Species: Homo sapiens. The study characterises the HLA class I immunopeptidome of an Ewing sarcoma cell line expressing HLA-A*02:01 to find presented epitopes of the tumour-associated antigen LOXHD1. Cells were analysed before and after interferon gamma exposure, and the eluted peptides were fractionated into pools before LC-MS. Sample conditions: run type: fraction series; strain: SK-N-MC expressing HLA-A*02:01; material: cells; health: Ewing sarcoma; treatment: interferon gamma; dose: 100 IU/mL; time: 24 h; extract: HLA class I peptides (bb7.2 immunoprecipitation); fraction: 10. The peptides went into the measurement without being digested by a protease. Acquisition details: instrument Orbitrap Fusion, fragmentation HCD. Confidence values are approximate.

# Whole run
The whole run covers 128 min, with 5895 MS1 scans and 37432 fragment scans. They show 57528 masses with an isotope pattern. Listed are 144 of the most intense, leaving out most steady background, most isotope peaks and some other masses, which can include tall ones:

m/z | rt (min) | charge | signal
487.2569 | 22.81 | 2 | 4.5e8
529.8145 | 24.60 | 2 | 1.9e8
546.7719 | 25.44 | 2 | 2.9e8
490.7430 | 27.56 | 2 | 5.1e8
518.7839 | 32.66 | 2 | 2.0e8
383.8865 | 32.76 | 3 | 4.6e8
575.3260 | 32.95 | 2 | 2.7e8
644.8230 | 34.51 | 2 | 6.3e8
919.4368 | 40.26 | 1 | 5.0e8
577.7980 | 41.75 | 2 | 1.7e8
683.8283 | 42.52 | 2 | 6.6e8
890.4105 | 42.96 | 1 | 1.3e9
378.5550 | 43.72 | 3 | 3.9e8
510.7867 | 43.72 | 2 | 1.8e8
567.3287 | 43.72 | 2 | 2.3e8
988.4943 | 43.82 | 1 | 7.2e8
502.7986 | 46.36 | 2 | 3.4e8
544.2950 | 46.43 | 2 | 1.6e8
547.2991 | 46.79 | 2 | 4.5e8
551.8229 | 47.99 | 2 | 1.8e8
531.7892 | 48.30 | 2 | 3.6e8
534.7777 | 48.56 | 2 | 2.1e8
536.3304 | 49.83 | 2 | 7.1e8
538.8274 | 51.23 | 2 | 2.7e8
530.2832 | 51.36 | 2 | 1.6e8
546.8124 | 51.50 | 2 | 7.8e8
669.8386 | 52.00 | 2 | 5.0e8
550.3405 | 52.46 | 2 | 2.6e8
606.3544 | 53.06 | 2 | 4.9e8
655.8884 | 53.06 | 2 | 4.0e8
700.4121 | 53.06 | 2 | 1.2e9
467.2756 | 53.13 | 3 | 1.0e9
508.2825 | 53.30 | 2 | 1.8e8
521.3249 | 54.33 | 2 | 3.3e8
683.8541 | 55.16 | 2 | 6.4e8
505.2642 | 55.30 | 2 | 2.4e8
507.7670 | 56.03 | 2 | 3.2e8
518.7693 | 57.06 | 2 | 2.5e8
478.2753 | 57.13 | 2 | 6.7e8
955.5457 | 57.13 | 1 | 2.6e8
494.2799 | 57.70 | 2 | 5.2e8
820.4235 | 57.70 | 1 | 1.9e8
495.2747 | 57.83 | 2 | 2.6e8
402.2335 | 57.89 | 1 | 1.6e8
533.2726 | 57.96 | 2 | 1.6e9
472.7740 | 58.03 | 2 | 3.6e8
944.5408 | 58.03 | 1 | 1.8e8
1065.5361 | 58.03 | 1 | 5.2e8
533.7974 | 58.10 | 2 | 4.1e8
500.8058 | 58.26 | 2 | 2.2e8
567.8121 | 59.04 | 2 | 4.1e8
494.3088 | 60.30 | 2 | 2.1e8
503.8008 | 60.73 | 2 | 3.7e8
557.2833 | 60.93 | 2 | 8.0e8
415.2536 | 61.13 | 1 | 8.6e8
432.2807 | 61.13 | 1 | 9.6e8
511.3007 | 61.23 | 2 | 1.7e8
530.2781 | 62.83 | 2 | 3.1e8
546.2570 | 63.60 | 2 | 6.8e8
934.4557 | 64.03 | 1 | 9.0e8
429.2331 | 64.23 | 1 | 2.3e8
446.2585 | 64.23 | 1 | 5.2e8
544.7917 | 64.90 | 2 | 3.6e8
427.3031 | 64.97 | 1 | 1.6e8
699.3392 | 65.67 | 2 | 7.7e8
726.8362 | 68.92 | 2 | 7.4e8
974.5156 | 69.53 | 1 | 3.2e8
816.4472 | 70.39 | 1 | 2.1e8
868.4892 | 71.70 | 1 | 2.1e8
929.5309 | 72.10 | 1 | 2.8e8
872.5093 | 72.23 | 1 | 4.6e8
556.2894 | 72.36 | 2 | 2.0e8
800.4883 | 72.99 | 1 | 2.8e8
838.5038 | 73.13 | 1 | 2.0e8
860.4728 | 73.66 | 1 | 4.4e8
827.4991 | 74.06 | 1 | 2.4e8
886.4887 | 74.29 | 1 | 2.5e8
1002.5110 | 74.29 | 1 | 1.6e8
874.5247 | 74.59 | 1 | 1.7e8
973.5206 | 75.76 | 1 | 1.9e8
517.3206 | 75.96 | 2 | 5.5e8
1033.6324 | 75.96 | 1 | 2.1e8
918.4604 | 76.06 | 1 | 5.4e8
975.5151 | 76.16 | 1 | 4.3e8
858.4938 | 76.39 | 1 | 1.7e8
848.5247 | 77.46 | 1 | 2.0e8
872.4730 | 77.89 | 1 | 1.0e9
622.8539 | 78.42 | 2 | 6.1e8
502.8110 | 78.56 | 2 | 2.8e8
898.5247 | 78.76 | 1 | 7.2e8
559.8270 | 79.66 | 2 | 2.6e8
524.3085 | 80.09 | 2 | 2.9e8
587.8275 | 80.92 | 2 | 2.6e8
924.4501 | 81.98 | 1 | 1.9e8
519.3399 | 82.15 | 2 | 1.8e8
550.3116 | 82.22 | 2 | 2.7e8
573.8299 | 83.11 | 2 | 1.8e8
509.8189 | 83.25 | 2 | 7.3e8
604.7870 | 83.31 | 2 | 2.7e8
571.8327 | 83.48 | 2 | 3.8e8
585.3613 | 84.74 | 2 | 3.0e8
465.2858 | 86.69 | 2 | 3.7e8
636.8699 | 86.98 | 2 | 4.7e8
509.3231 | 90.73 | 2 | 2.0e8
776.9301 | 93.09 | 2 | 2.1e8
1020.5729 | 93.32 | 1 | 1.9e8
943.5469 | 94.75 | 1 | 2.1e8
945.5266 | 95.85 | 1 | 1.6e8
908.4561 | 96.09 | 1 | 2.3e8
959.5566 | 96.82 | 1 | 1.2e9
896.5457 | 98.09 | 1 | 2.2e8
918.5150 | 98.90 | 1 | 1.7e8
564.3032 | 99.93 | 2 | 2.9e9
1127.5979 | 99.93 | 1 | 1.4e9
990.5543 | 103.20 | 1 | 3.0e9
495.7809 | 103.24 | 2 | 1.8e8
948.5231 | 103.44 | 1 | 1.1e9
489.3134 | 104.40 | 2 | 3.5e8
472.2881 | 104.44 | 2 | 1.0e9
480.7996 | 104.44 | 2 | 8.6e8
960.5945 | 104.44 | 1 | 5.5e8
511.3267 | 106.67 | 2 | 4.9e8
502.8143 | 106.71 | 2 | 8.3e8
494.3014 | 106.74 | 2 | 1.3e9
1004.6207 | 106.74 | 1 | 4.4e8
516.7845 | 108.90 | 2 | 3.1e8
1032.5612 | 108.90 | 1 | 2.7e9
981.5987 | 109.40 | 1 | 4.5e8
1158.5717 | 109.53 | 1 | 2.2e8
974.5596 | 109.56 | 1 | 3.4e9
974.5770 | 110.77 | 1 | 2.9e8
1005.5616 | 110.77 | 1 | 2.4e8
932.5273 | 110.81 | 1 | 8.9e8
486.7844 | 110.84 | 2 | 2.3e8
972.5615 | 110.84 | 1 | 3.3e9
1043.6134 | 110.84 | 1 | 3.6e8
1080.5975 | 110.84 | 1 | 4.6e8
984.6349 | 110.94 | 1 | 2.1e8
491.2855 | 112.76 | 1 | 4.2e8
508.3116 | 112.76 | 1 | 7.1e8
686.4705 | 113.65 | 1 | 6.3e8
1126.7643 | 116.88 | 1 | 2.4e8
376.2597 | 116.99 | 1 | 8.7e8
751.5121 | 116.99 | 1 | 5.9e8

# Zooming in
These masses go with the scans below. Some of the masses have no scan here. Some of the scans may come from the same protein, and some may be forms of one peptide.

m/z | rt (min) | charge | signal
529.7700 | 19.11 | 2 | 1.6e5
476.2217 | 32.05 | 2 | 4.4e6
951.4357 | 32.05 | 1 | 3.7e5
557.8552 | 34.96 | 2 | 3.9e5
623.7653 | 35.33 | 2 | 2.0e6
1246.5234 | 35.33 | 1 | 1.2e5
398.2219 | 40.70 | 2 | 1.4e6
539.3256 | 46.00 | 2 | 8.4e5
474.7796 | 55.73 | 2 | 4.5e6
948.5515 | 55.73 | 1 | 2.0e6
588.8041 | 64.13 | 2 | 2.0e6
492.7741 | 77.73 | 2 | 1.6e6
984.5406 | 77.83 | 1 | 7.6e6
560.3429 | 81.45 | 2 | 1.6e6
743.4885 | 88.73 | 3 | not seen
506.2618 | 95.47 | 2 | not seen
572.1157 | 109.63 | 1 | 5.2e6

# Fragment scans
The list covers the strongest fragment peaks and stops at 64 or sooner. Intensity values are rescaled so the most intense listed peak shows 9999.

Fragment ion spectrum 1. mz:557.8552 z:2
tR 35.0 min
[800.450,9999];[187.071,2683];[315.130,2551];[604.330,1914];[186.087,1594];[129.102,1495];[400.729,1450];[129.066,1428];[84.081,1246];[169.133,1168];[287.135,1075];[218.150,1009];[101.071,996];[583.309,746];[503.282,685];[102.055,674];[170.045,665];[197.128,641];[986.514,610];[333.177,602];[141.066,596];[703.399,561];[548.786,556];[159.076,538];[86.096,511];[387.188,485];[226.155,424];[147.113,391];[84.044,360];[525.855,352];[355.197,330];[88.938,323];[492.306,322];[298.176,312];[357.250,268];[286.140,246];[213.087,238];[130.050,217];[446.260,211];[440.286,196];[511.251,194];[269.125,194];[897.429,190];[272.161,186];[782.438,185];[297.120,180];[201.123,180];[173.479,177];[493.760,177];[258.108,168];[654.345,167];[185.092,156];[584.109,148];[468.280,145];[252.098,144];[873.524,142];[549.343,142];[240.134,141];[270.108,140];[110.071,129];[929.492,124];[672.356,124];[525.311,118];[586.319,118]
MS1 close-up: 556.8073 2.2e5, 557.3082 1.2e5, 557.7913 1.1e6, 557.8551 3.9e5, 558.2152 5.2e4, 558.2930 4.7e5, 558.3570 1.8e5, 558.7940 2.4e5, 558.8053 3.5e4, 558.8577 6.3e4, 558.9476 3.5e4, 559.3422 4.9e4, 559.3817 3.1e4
Interpretation: KLQKM(ox)LPKL (confidence 55%); alternatively other (confidence 45%)
Source protein: Protein regulator of cytokinesis 1 (PRC1, O43663), if the peptide is right
Peak identities: immonium K-NH3 at 84.08 | immonium Q at 101.07 | immonium L/I at 86.10 | immonium Q-NH3 at 84.04 | prec-CH4SO++ at 525.86 | b(8)++ at 492.31 | y(3)+ at 357.25 | y(7)+ at 873.52 | prec-NH3++ at 549.34

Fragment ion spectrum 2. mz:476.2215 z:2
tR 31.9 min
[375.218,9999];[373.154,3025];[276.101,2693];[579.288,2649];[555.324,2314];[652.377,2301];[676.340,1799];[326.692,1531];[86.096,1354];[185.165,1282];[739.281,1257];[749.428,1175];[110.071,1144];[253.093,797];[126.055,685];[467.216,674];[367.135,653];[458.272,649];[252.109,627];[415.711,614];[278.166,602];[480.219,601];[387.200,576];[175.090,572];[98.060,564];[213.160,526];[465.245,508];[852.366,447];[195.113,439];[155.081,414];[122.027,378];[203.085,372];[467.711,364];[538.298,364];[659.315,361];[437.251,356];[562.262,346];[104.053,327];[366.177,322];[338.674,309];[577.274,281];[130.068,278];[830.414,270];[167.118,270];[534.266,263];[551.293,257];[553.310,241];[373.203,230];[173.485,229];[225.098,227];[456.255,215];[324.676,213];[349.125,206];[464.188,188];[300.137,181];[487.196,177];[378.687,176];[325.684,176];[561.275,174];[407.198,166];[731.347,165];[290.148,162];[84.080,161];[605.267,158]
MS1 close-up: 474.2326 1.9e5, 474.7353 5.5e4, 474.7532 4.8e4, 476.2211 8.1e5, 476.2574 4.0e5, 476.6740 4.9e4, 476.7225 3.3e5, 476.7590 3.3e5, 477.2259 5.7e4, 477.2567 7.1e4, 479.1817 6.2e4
Interpretation: VLDHNPPGC (confidence 99%)
Source protein: Mitotic spindle assembly checkpoint protein MAD2B (MAD2L2, Q9UI95)
Peak identities: y(4)+ at 373.15 | y(3)+ at 276.10 | b(5)+ at 579.29 | b(6)+ at 676.34 | immonium L/I at 86.10 | a(2)+ at 185.17 | y(7)+ at 739.28 | immonium H at 110.07 | DH internal at 253.09 | prec-H2O++ at 467.22 | DHN internal at 367.14 | HN internal at 252.11 | b(8)++ at 415.71 | LDHN internal at 480.22 | b(7)++ at 387.20 | b(2)+ at 213.16 | b(4)+ at 465.25 | y(8)+ at 852.37 | PP internal at 195.11 | PG internal at 155.08 | y(1)+ at 122.03 | prec-NH3++ at 467.71 | b(6)-NH3+ at 659.32 | a(4)+ at 437.25 | b(5)-NH3+ at 562.26 | LDH internal at 366.18 | b(6)++ at 338.67 | b(8)+ at 830.41 | PP-CO internal at 167.12 | a(5)+ at 551.29 | DH-CO internal at 225.10 | DHNP internal at 464.19 | y(5)+ at 487.20 | b(7)-NH3++ at 378.69 | b(5)-H2O+ at 561.28 | b(8)-NH3++ at 407.20 | b(5)++ at 290.15
Likely co-fragmented peptide: MAPPPPRSV (2+), giving b(2)+ at 203.09 | b(3)+ at 300.14 | y(4)+ at 458.27 | y(5)+ at 555.32 | y(6)+ at 652.38 | y(7)+ at 749.43

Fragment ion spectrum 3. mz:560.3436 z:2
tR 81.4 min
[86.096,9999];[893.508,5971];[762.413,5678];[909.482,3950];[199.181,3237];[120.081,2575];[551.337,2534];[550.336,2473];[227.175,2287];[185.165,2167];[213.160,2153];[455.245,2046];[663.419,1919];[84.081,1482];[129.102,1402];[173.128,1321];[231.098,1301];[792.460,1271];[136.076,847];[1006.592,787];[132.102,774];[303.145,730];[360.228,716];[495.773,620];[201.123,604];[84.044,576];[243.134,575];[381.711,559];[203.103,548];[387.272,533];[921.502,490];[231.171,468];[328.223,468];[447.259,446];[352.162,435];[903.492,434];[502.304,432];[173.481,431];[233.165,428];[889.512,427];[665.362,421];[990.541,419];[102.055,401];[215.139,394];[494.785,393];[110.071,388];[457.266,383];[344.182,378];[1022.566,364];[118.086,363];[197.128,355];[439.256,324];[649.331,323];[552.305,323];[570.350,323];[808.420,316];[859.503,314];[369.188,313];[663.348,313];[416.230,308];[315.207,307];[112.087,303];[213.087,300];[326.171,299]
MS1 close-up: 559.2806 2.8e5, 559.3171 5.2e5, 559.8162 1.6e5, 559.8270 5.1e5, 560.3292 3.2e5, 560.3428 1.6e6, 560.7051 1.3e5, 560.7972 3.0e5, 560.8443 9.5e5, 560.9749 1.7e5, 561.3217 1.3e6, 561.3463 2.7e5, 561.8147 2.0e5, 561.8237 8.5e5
Interpretation: ILTEIYRIV (confidence 99%)
Source protein: Ras-related protein Rab-11A (RAB11A, P62491) (or a close relative)
Peak identities: immonium L/I at 86.10 | y(7)+ at 893.51 | a(2)+ at 199.18 | prec-H2O++ at 551.34 | y(4)+ at 550.34 | b(2)+ at 227.18 | y(5)+ at 663.42 | TE internal at 231.10 | y(6)+ at 792.46 | immonium Y at 136.08 | y(8)+ at 1006.59 | immonium E-H2O at 84.04 | EI internal at 243.13 | TE-CO internal at 203.10 | y(3)+ at 387.27 | y(2)+ at 231.17 | b(3)+ at 328.22 | y(7)++ at 447.26 | b(7)+ at 889.51 | immonium E at 102.06 | LT internal at 215.14 | b(4)+ at 457.27 | LTE internal at 344.18 | y(1)+ at 118.09 | LT-H2O internal at 197.13 | b(4)-H2O+ at 439.26 | b(5)+ at 570.35 | immonium R-NH3 at 112.09 | TE-H2O internal at 213.09 | LTE-H2O internal at 326.17
Likely co-fragmented peptide: VLFPDRYVL (2+), giving y(1)+ at 132.10 | b(2)+ at 213.16 | b(3)+ at 360.23 | y(5)+ at 665.36 | y(6)+ at 762.41 | y(7)+ at 909.48 | b(8)+ at 990.54 | y(8)+ at 1022.57

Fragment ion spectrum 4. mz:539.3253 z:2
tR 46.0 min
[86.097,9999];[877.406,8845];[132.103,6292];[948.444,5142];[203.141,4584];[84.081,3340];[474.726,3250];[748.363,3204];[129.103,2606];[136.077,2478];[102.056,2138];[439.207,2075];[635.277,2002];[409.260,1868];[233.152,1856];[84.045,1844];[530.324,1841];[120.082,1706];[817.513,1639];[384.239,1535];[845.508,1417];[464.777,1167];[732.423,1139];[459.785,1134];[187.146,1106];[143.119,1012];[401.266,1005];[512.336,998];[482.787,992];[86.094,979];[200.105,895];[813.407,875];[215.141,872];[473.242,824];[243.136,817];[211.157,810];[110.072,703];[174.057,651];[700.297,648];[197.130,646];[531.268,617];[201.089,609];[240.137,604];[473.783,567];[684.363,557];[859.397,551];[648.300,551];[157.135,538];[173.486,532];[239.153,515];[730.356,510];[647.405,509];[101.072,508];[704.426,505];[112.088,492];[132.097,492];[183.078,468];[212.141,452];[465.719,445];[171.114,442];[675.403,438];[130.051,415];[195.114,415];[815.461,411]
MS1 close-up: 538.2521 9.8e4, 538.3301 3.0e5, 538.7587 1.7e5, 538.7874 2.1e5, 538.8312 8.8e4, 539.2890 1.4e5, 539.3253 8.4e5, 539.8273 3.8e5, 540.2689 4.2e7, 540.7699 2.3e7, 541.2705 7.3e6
Interpretation: RVQKYGLTL (confidence 99%)
Source protein: Mitotic spindle assembly checkpoint protein MAD2A (MAD2L1, Q13257)
Peak identities: immonium L/I at 86.10 | y(1)+ at 132.10 | immonium K-NH3 at 84.08 | immonium Y at 136.08 | y(2)+ at 233.15 | immonium Q-NH3 at 84.05 | prec-H2O++ at 530.32 | a(7)+ at 817.51 | b(3)+ at 384.24 | b(7)+ at 845.51 | b(8)-H2O++ at 464.78 | b(6)+ at 732.42 | b(4)+ at 512.34 | y(2)-H2O+ at 215.14 | b(8)++ at 473.78 | b(2)-NH3+ at 239.15 | a(5)+ at 647.41 | immonium Q at 101.07 | a(6)+ at 704.43 | immonium R-NH3 at 112.09 | b(5)+ at 675.40
Likely co-fragmented peptide: KM(ox)TEELEAL (2+), giving y(2)+ at 203.14 | b(5)+ at 635.28 | b(6)+ at 748.36 | b(7)+ at 877.41 | b(8)+ at 948.44

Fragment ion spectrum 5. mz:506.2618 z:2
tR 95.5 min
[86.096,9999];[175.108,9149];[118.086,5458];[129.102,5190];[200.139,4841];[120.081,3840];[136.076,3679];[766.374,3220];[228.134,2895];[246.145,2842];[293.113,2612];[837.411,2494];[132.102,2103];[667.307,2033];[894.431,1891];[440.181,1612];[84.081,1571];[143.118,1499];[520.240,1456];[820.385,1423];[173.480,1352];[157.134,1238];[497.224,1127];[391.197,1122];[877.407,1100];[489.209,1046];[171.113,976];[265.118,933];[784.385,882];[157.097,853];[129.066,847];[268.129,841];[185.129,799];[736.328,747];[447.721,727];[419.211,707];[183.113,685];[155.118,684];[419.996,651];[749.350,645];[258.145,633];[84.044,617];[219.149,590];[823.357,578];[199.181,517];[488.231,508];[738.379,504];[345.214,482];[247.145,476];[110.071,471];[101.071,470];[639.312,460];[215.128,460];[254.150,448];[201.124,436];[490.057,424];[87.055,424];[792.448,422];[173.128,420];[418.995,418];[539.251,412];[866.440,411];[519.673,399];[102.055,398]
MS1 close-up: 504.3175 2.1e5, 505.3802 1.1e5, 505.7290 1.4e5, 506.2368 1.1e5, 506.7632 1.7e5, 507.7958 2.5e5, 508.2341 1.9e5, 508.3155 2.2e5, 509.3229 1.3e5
Interpretation: NIYEFVAGV (confidence 99%)
Source protein: von Willebrand factor A domain-containing protein 5A (VWA5A, O00534)
Peak identities: immonium L/I at 86.10 | y(2)+ at 175.11 | y(1)+ at 118.09 | a(2)+ at 200.14 | immonium F at 120.08 | immonium Y at 136.08 | b(6)+ at 766.37 | b(2)+ at 228.13 | y(3)+ at 246.15 | YE internal at 293.11 | b(7)+ at 837.41 | b(5)+ at 667.31 | b(8)+ at 894.43 | YEF internal at 440.18 | VA-CO internal at 143.12 | b(4)+ at 520.24 | b(7)-NH3+ at 820.39 | b(3)+ at 391.20 | b(8)-NH3+ at 877.41 | VA internal at 171.11 | YE-CO internal at 265.12 | y(7)+ at 784.39 | y(2)-H2O+ at 157.10 | AG internal at 129.07 | b(6)-NH3+ at 749.35 | immonium E-H2O at 84.04 | FV-CO internal at 219.15 | a(6)+ at 738.38 | y(4)+ at 345.21 | FV internal at 247.15 | AG-CO internal at 101.07 | a(5)+ at 639.31 | a(1)+ at 87.06 | YEFV internal at 539.25 | a(8)+ at 866.44 | immonium E at 102.06

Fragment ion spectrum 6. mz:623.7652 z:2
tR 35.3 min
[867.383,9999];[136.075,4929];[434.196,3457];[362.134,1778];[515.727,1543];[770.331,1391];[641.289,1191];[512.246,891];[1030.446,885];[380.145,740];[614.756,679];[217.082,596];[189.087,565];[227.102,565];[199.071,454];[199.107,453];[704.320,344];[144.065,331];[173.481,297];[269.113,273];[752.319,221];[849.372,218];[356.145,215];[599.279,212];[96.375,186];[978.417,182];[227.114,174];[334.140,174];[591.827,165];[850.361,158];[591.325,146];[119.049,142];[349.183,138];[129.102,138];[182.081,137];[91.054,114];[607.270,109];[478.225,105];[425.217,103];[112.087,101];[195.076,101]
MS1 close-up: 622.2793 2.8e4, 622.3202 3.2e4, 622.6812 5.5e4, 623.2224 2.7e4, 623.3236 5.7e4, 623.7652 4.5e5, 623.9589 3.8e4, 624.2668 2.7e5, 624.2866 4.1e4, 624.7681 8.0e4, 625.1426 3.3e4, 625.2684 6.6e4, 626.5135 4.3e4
Interpretation: DTYPEESRSY (confidence 99%)
Source protein: Zinc finger CCCH domain-containing protein 13 (ZC3H13, Q5T200)
Peak identities: y(7)+ at 867.38 | immonium Y at 136.08 | y(7)++ at 434.20 | b(3)-H2O+ at 362.13 | y(8)++ at 515.73 | y(6)+ at 770.33 | y(5)+ at 641.29 | y(4)+ at 512.25 | y(8)+ at 1030.45 | b(3)+ at 380.15 | prec-H2O++ at 614.76 | b(2)+ at 217.08 | a(2)+ at 189.09 | PE internal at 227.10 | b(2)-H2O+ at 199.07 | PE-CO internal at 199.11 | y(2)+ at 269.11 | y(6)-H2O+ at 752.32 | y(7)-H2O+ at 849.37 | PEE internal at 356.15 | PEESR internal at 599.28 | b(8)+ at 978.42 | y(7)-NH3+ at 850.36 | y(1)+ at 182.08 | y(3)+ at 425.22 | immonium R-NH3 at 112.09

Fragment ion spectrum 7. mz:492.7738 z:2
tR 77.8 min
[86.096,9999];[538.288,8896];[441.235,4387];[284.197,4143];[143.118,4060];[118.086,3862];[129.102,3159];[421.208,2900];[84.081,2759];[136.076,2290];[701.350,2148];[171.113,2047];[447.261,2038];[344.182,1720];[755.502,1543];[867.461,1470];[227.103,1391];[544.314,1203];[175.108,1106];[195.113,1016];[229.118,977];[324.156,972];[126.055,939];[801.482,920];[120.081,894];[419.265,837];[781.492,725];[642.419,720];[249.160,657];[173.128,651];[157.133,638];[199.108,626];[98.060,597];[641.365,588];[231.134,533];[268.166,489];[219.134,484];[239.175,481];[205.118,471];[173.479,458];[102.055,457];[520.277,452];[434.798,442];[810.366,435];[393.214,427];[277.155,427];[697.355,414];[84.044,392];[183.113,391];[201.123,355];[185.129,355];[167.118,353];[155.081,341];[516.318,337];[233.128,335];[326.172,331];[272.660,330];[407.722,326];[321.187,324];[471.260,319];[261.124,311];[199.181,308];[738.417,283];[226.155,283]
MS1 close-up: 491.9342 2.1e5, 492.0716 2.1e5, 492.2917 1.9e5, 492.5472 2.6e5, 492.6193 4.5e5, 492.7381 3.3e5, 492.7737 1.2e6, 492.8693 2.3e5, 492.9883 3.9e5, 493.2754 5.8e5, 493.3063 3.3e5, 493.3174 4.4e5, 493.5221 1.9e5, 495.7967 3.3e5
Interpretation: GIIYPPPEV (confidence 99%)
Source protein: Splicing factor 3A subunit 1 (SF3A1, Q15459)
Peak identities: immonium L/I at 86.10 | y(5)+ at 538.29 | y(4)+ at 441.24 | b(3)+ at 284.20 | a(2)+ at 143.12 | y(1)+ at 118.09 | PPPE internal at 421.21 | immonium Y at 136.08 | y(6)+ at 701.35 | b(2)+ at 171.11 | b(4)+ at 447.26 | y(3)+ at 344.18 | b(8)+ at 867.46 | PE internal at 227.10 | b(5)+ at 544.31 | PP internal at 195.11 | y(2)-H2O+ at 229.12 | PPE internal at 324.16 | a(4)+ at 419.27 | IY-CO internal at 249.16 | PE-CO internal at 199.11 | b(6)+ at 641.37 | immonium E at 102.06 | y(5)-H2O+ at 520.28 | IY internal at 277.16 | immonium E-H2O at 84.04 | PP-CO internal at 167.12 | a(5)+ at 516.32 | YP-CO internal at 233.13 | y(3)-H2O+ at 326.17 | IYPP internal at 471.26 | YP internal at 261.12 | b(7)+ at 738.42

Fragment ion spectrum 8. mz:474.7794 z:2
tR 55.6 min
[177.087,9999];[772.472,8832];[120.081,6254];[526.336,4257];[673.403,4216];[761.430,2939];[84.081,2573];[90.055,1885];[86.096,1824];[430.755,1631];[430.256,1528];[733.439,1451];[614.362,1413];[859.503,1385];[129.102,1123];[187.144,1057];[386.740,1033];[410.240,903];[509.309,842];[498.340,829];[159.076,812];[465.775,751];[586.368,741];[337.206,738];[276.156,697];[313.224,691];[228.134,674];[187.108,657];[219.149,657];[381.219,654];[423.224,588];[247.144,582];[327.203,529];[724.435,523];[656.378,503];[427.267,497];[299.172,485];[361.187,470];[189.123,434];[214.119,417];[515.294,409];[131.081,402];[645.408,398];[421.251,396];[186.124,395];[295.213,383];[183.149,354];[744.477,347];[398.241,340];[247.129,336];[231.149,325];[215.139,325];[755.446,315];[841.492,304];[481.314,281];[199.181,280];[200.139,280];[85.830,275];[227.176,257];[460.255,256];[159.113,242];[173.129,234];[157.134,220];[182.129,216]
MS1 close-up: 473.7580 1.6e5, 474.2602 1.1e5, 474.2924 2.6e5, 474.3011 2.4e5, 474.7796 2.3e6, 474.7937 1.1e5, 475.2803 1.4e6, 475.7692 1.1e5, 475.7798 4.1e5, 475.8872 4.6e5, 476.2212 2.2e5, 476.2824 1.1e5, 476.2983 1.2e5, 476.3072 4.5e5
Interpretation: KAINVFVSA (confidence 99%)
Source protein: Programmed cell death protein 10 (PDCD10, Q9BUL8)
Peak identities: y(2)+ at 177.09 | b(7)+ at 772.47 | immonium F at 120.08 | b(5)+ at 526.34 | b(6)+ at 673.40 | immonium K-NH3 at 84.08 | y(1)+ at 90.06 | immonium L/I at 86.10 | b(8)++ 13C at 430.76 | b(8)++ at 430.26 | b(8)+ at 859.50 | b(7)++ at 386.74 | b(4)-NH3+ at 410.24 | b(5)-NH3+ at 509.31 | a(5)+ at 498.34 | y(2)-H2O+ at 159.08 | prec-H2O++ at 465.78 | b(6)++ at 337.21 | y(3)+ at 276.16 | b(3)+ at 313.22 | IN internal at 228.13 | VS internal at 187.11 | VF-CO internal at 219.15 | y(4)+ at 423.22 | VF internal at 247.14 | INV internal at 327.20 | b(6)-NH3+ at 656.38 | b(4)+ at 427.27 | AIN internal at 299.17 | NVF internal at 361.19 | NV internal at 214.12 | a(6)+ at 645.41 | b(8)-H2O++ at 421.25 | NV-CO internal at 186.12 | b(3)-H2O+ at 295.21 | a(7)+ at 744.48 | AINV internal at 398.24 | b(7)-NH3+ at 755.45 | b(8)-H2O+ at 841.49 | b(2)+ at 200.14 | NVFV internal at 460.26 | VS-CO internal at 159.11 | b(2)-H2O+ at 182.13

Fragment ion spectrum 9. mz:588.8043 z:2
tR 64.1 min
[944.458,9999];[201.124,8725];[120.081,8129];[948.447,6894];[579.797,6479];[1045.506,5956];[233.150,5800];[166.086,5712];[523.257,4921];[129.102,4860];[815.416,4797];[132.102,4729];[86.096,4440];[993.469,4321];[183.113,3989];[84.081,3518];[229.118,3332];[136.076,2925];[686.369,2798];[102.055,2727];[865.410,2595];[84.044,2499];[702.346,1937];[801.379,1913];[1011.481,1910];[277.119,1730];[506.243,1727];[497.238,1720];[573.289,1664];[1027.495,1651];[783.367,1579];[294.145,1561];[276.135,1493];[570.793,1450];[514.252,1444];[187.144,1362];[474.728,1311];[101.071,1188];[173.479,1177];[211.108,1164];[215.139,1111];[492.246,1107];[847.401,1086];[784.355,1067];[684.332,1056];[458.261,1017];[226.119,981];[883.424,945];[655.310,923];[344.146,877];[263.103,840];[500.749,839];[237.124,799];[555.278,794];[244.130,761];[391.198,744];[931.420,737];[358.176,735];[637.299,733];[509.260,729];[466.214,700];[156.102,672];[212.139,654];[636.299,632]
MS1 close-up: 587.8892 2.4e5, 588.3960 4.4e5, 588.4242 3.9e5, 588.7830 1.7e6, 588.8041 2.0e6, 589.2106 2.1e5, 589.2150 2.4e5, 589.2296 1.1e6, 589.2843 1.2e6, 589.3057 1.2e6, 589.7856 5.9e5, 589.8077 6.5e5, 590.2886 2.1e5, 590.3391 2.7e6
Interpretation: LTTEQIEETL (confidence 95%)
Source protein: Trafficking kinesin-binding protein 1 (TRAK1, Q9UPV9)
Peak identities: b(8)+ at 944.46 | prec-H2O++ at 579.80 | b(9)+ at 1045.51 | y(2)+ at 233.15 | b(7)+ at 815.42 | y(1)+ at 132.10 | immonium L/I at 86.10 | b(6)+ at 686.37 | immonium E at 102.06 | immonium E-H2O at 84.04 | b(5)+ at 573.29 | b(9)-H2O+ at 1027.50 | a(2)+ at 187.14 | immonium Q at 101.07 | b(2)+ at 215.14 | b(5)-H2O+ at 555.28
Likely co-fragmented peptide: EVFDKTYQF (2+), giving y(1)+ at 166.09 | b(2)+ at 229.12 | y(2)+ at 294.15 | y(6)+ at 801.38 | b(7)+ at 883.42 | y(7)+ at 948.45 | b(8)+ at 1011.48

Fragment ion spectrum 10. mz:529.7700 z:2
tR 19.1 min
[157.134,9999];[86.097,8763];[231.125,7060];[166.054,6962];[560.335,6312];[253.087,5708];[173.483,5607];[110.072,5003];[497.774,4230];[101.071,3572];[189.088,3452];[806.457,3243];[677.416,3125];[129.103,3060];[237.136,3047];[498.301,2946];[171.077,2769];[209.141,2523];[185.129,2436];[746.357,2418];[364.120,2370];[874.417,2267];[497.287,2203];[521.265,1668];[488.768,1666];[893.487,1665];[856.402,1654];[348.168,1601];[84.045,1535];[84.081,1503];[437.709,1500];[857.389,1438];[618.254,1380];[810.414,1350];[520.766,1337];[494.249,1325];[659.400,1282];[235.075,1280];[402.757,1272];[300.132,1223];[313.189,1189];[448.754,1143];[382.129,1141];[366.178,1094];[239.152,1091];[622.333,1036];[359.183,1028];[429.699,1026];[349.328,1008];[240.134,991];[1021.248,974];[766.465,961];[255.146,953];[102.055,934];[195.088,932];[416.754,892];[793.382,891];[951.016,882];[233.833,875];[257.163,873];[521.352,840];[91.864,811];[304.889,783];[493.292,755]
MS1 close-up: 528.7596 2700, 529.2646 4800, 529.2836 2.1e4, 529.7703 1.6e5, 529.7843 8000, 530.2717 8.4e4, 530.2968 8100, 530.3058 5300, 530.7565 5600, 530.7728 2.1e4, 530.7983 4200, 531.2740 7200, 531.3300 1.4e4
Interpretation: ALQKHVESM(ox) (confidence 99%)
Source protein: High mobility group protein 20A (HMG20A, Q9NP66)
Peak identities: a(2)+ at 157.13 | immonium L/I at 86.10 | y(1)+ at 166.05 | b(5)-H2O+ at 560.34 | y(2)+ at 253.09 | immonium H at 110.07 | prec-CH4SO++ at 497.77 | immonium Q at 101.07 | y(2)-CH4SO+ at 189.09 | b(7)+ at 806.46 | b(6)+ at 677.42 | HV internal at 237.14 | HV-CO internal at 209.14 | b(2)+ at 185.13 | y(6)+ at 746.36 | y(3)-H2O+ at 364.12 | y(7)+ at 874.42 | prec-H2O++ 13C at 521.27 | b(8)+ at 893.49 | y(7)-H2O+ at 856.40 | HVE-H2O internal at 348.17 | immonium E-H2O at 84.05 | immonium K-NH3 at 84.08 | y(7)++ at 437.71 | y(7)-NH3+ at 857.39 | y(5)+ at 618.25 | y(7)-CH4SO+ at 810.41 | prec-H2O++ at 520.77 | y(8)++ at 494.25 | b(6)-H2O+ at 659.40 | y(2)-H2O+ at 235.08 | b(3)+ at 313.19 | y(3)+ at 382.13 | HVE internal at 366.18 | immonium E at 102.06 | QK internal at 257.16 | QKHV internal at 493.29

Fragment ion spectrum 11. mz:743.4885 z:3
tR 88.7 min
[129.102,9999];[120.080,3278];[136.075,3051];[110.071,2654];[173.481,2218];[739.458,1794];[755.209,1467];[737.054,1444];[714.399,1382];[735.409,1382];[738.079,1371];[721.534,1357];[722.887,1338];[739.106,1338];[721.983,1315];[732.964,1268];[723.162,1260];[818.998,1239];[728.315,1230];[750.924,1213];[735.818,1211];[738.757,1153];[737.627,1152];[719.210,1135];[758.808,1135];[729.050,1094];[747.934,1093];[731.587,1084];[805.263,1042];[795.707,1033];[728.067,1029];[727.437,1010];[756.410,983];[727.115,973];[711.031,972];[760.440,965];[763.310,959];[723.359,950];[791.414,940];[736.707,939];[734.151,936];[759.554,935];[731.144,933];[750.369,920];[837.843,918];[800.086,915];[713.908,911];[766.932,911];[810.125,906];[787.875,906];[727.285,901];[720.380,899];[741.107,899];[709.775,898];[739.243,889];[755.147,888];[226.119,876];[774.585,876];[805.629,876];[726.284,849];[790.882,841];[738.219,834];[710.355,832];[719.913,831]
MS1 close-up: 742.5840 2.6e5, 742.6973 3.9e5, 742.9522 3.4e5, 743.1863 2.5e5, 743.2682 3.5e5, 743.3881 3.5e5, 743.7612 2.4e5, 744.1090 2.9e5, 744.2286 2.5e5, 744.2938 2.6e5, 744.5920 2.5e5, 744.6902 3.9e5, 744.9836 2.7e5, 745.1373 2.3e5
Interpretation: unassigned

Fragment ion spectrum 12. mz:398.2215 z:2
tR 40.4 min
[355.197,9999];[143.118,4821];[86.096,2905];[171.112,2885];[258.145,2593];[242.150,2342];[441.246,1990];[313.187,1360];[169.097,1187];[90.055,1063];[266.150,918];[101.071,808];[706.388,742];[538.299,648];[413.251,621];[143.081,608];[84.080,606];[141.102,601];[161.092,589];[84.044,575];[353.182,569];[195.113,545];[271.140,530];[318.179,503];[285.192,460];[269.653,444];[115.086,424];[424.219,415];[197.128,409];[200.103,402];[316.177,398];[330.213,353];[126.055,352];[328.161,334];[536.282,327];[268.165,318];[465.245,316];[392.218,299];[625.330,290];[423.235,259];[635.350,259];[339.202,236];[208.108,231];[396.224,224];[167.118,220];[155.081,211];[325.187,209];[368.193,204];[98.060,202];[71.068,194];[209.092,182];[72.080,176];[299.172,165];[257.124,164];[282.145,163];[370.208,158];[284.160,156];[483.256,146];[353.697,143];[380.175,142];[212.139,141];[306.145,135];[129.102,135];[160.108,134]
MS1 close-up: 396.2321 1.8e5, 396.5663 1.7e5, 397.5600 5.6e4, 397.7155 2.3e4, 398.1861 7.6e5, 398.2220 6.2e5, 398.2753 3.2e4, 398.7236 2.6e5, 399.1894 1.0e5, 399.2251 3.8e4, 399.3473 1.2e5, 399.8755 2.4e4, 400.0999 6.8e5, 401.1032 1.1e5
Interpretation: GLAAQPPAA (confidence 99%)
Source protein: SAYSvFN domain-containing protein 1 (SAYSD1, Q9NPB0)
Peak identities: y(4)+ at 355.20 | a(2)+ at 143.12 | immonium L/I at 86.10 | b(2)+ at 171.11 | y(3)+ at 258.15 | b(3)+ at 242.15 | b(5)+ at 441.25 | b(4)+ at 313.19 | PA internal at 169.10 | y(1)+ at 90.06 | PPA internal at 266.15 | immonium Q at 101.07 | b(8)+ at 706.39 | b(6)+ at 538.30 | a(5)+ at 413.25 | y(2)-H2O+ at 143.08 | PA-CO internal at 141.10 | y(2)+ at 161.09 | immonium Q-NH3 at 84.04 | PP internal at 195.11 | AAQ internal at 271.14 | a(4)+ at 285.19 | b(5)-NH3+ at 424.22 | AQ internal at 200.10 | y(7)+ at 625.33 | b(5)-H2O+ at 423.24 | b(7)+ at 635.35 | PP-CO internal at 167.12 | AAQP internal at 368.19 | y(5)+ at 483.26

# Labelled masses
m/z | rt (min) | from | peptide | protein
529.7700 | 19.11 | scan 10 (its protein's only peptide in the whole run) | ALQKHVESM(ox) | HMG20A (rests on one peptide)
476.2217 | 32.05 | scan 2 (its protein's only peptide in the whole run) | VLDHNPPGC | MAD2L2 (rests on one peptide)
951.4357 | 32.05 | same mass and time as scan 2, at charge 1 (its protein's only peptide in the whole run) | VLDHNPPGC | MAD2L2 (rests on one peptide)
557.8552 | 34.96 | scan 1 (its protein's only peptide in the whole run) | KLQKM(ox)LPKL (uncertain) | PRC1, if the peptide is right (rests on one peptide)
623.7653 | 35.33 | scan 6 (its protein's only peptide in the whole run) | DTYPEESRSY | ZC3H13 (rests on one peptide)
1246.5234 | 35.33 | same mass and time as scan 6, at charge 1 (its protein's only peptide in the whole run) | DTYPEESRSY | ZC3H13 (rests on one peptide)
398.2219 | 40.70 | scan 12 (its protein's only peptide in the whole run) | GLAAQPPAA | SAYSD1 (rests on one peptide)
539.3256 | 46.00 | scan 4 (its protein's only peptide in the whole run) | RVQKYGLTL | MAD2L1 (rests on one peptide)
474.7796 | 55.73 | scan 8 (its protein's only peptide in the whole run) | KAINVFVSA | PDCD10 (rests on one peptide)
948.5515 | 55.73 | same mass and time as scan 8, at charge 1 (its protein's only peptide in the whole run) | KAINVFVSA | PDCD10 (rests on one peptide)
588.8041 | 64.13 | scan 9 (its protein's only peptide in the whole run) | LTTEQIEETL | TRAK1 (rests on one peptide)
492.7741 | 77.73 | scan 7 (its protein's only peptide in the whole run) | GIIYPPPEV | SF3A1 (rests on one peptide)
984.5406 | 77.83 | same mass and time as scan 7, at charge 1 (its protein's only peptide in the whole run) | GIIYPPPEV | SF3A1 (rests on one peptide)
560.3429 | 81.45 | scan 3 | ILTEIYRIV | RAB11A (or a close relative)
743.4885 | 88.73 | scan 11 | unknown | -
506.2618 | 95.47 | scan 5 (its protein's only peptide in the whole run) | NIYEFVAGV | VWA5A (rests on one peptide)
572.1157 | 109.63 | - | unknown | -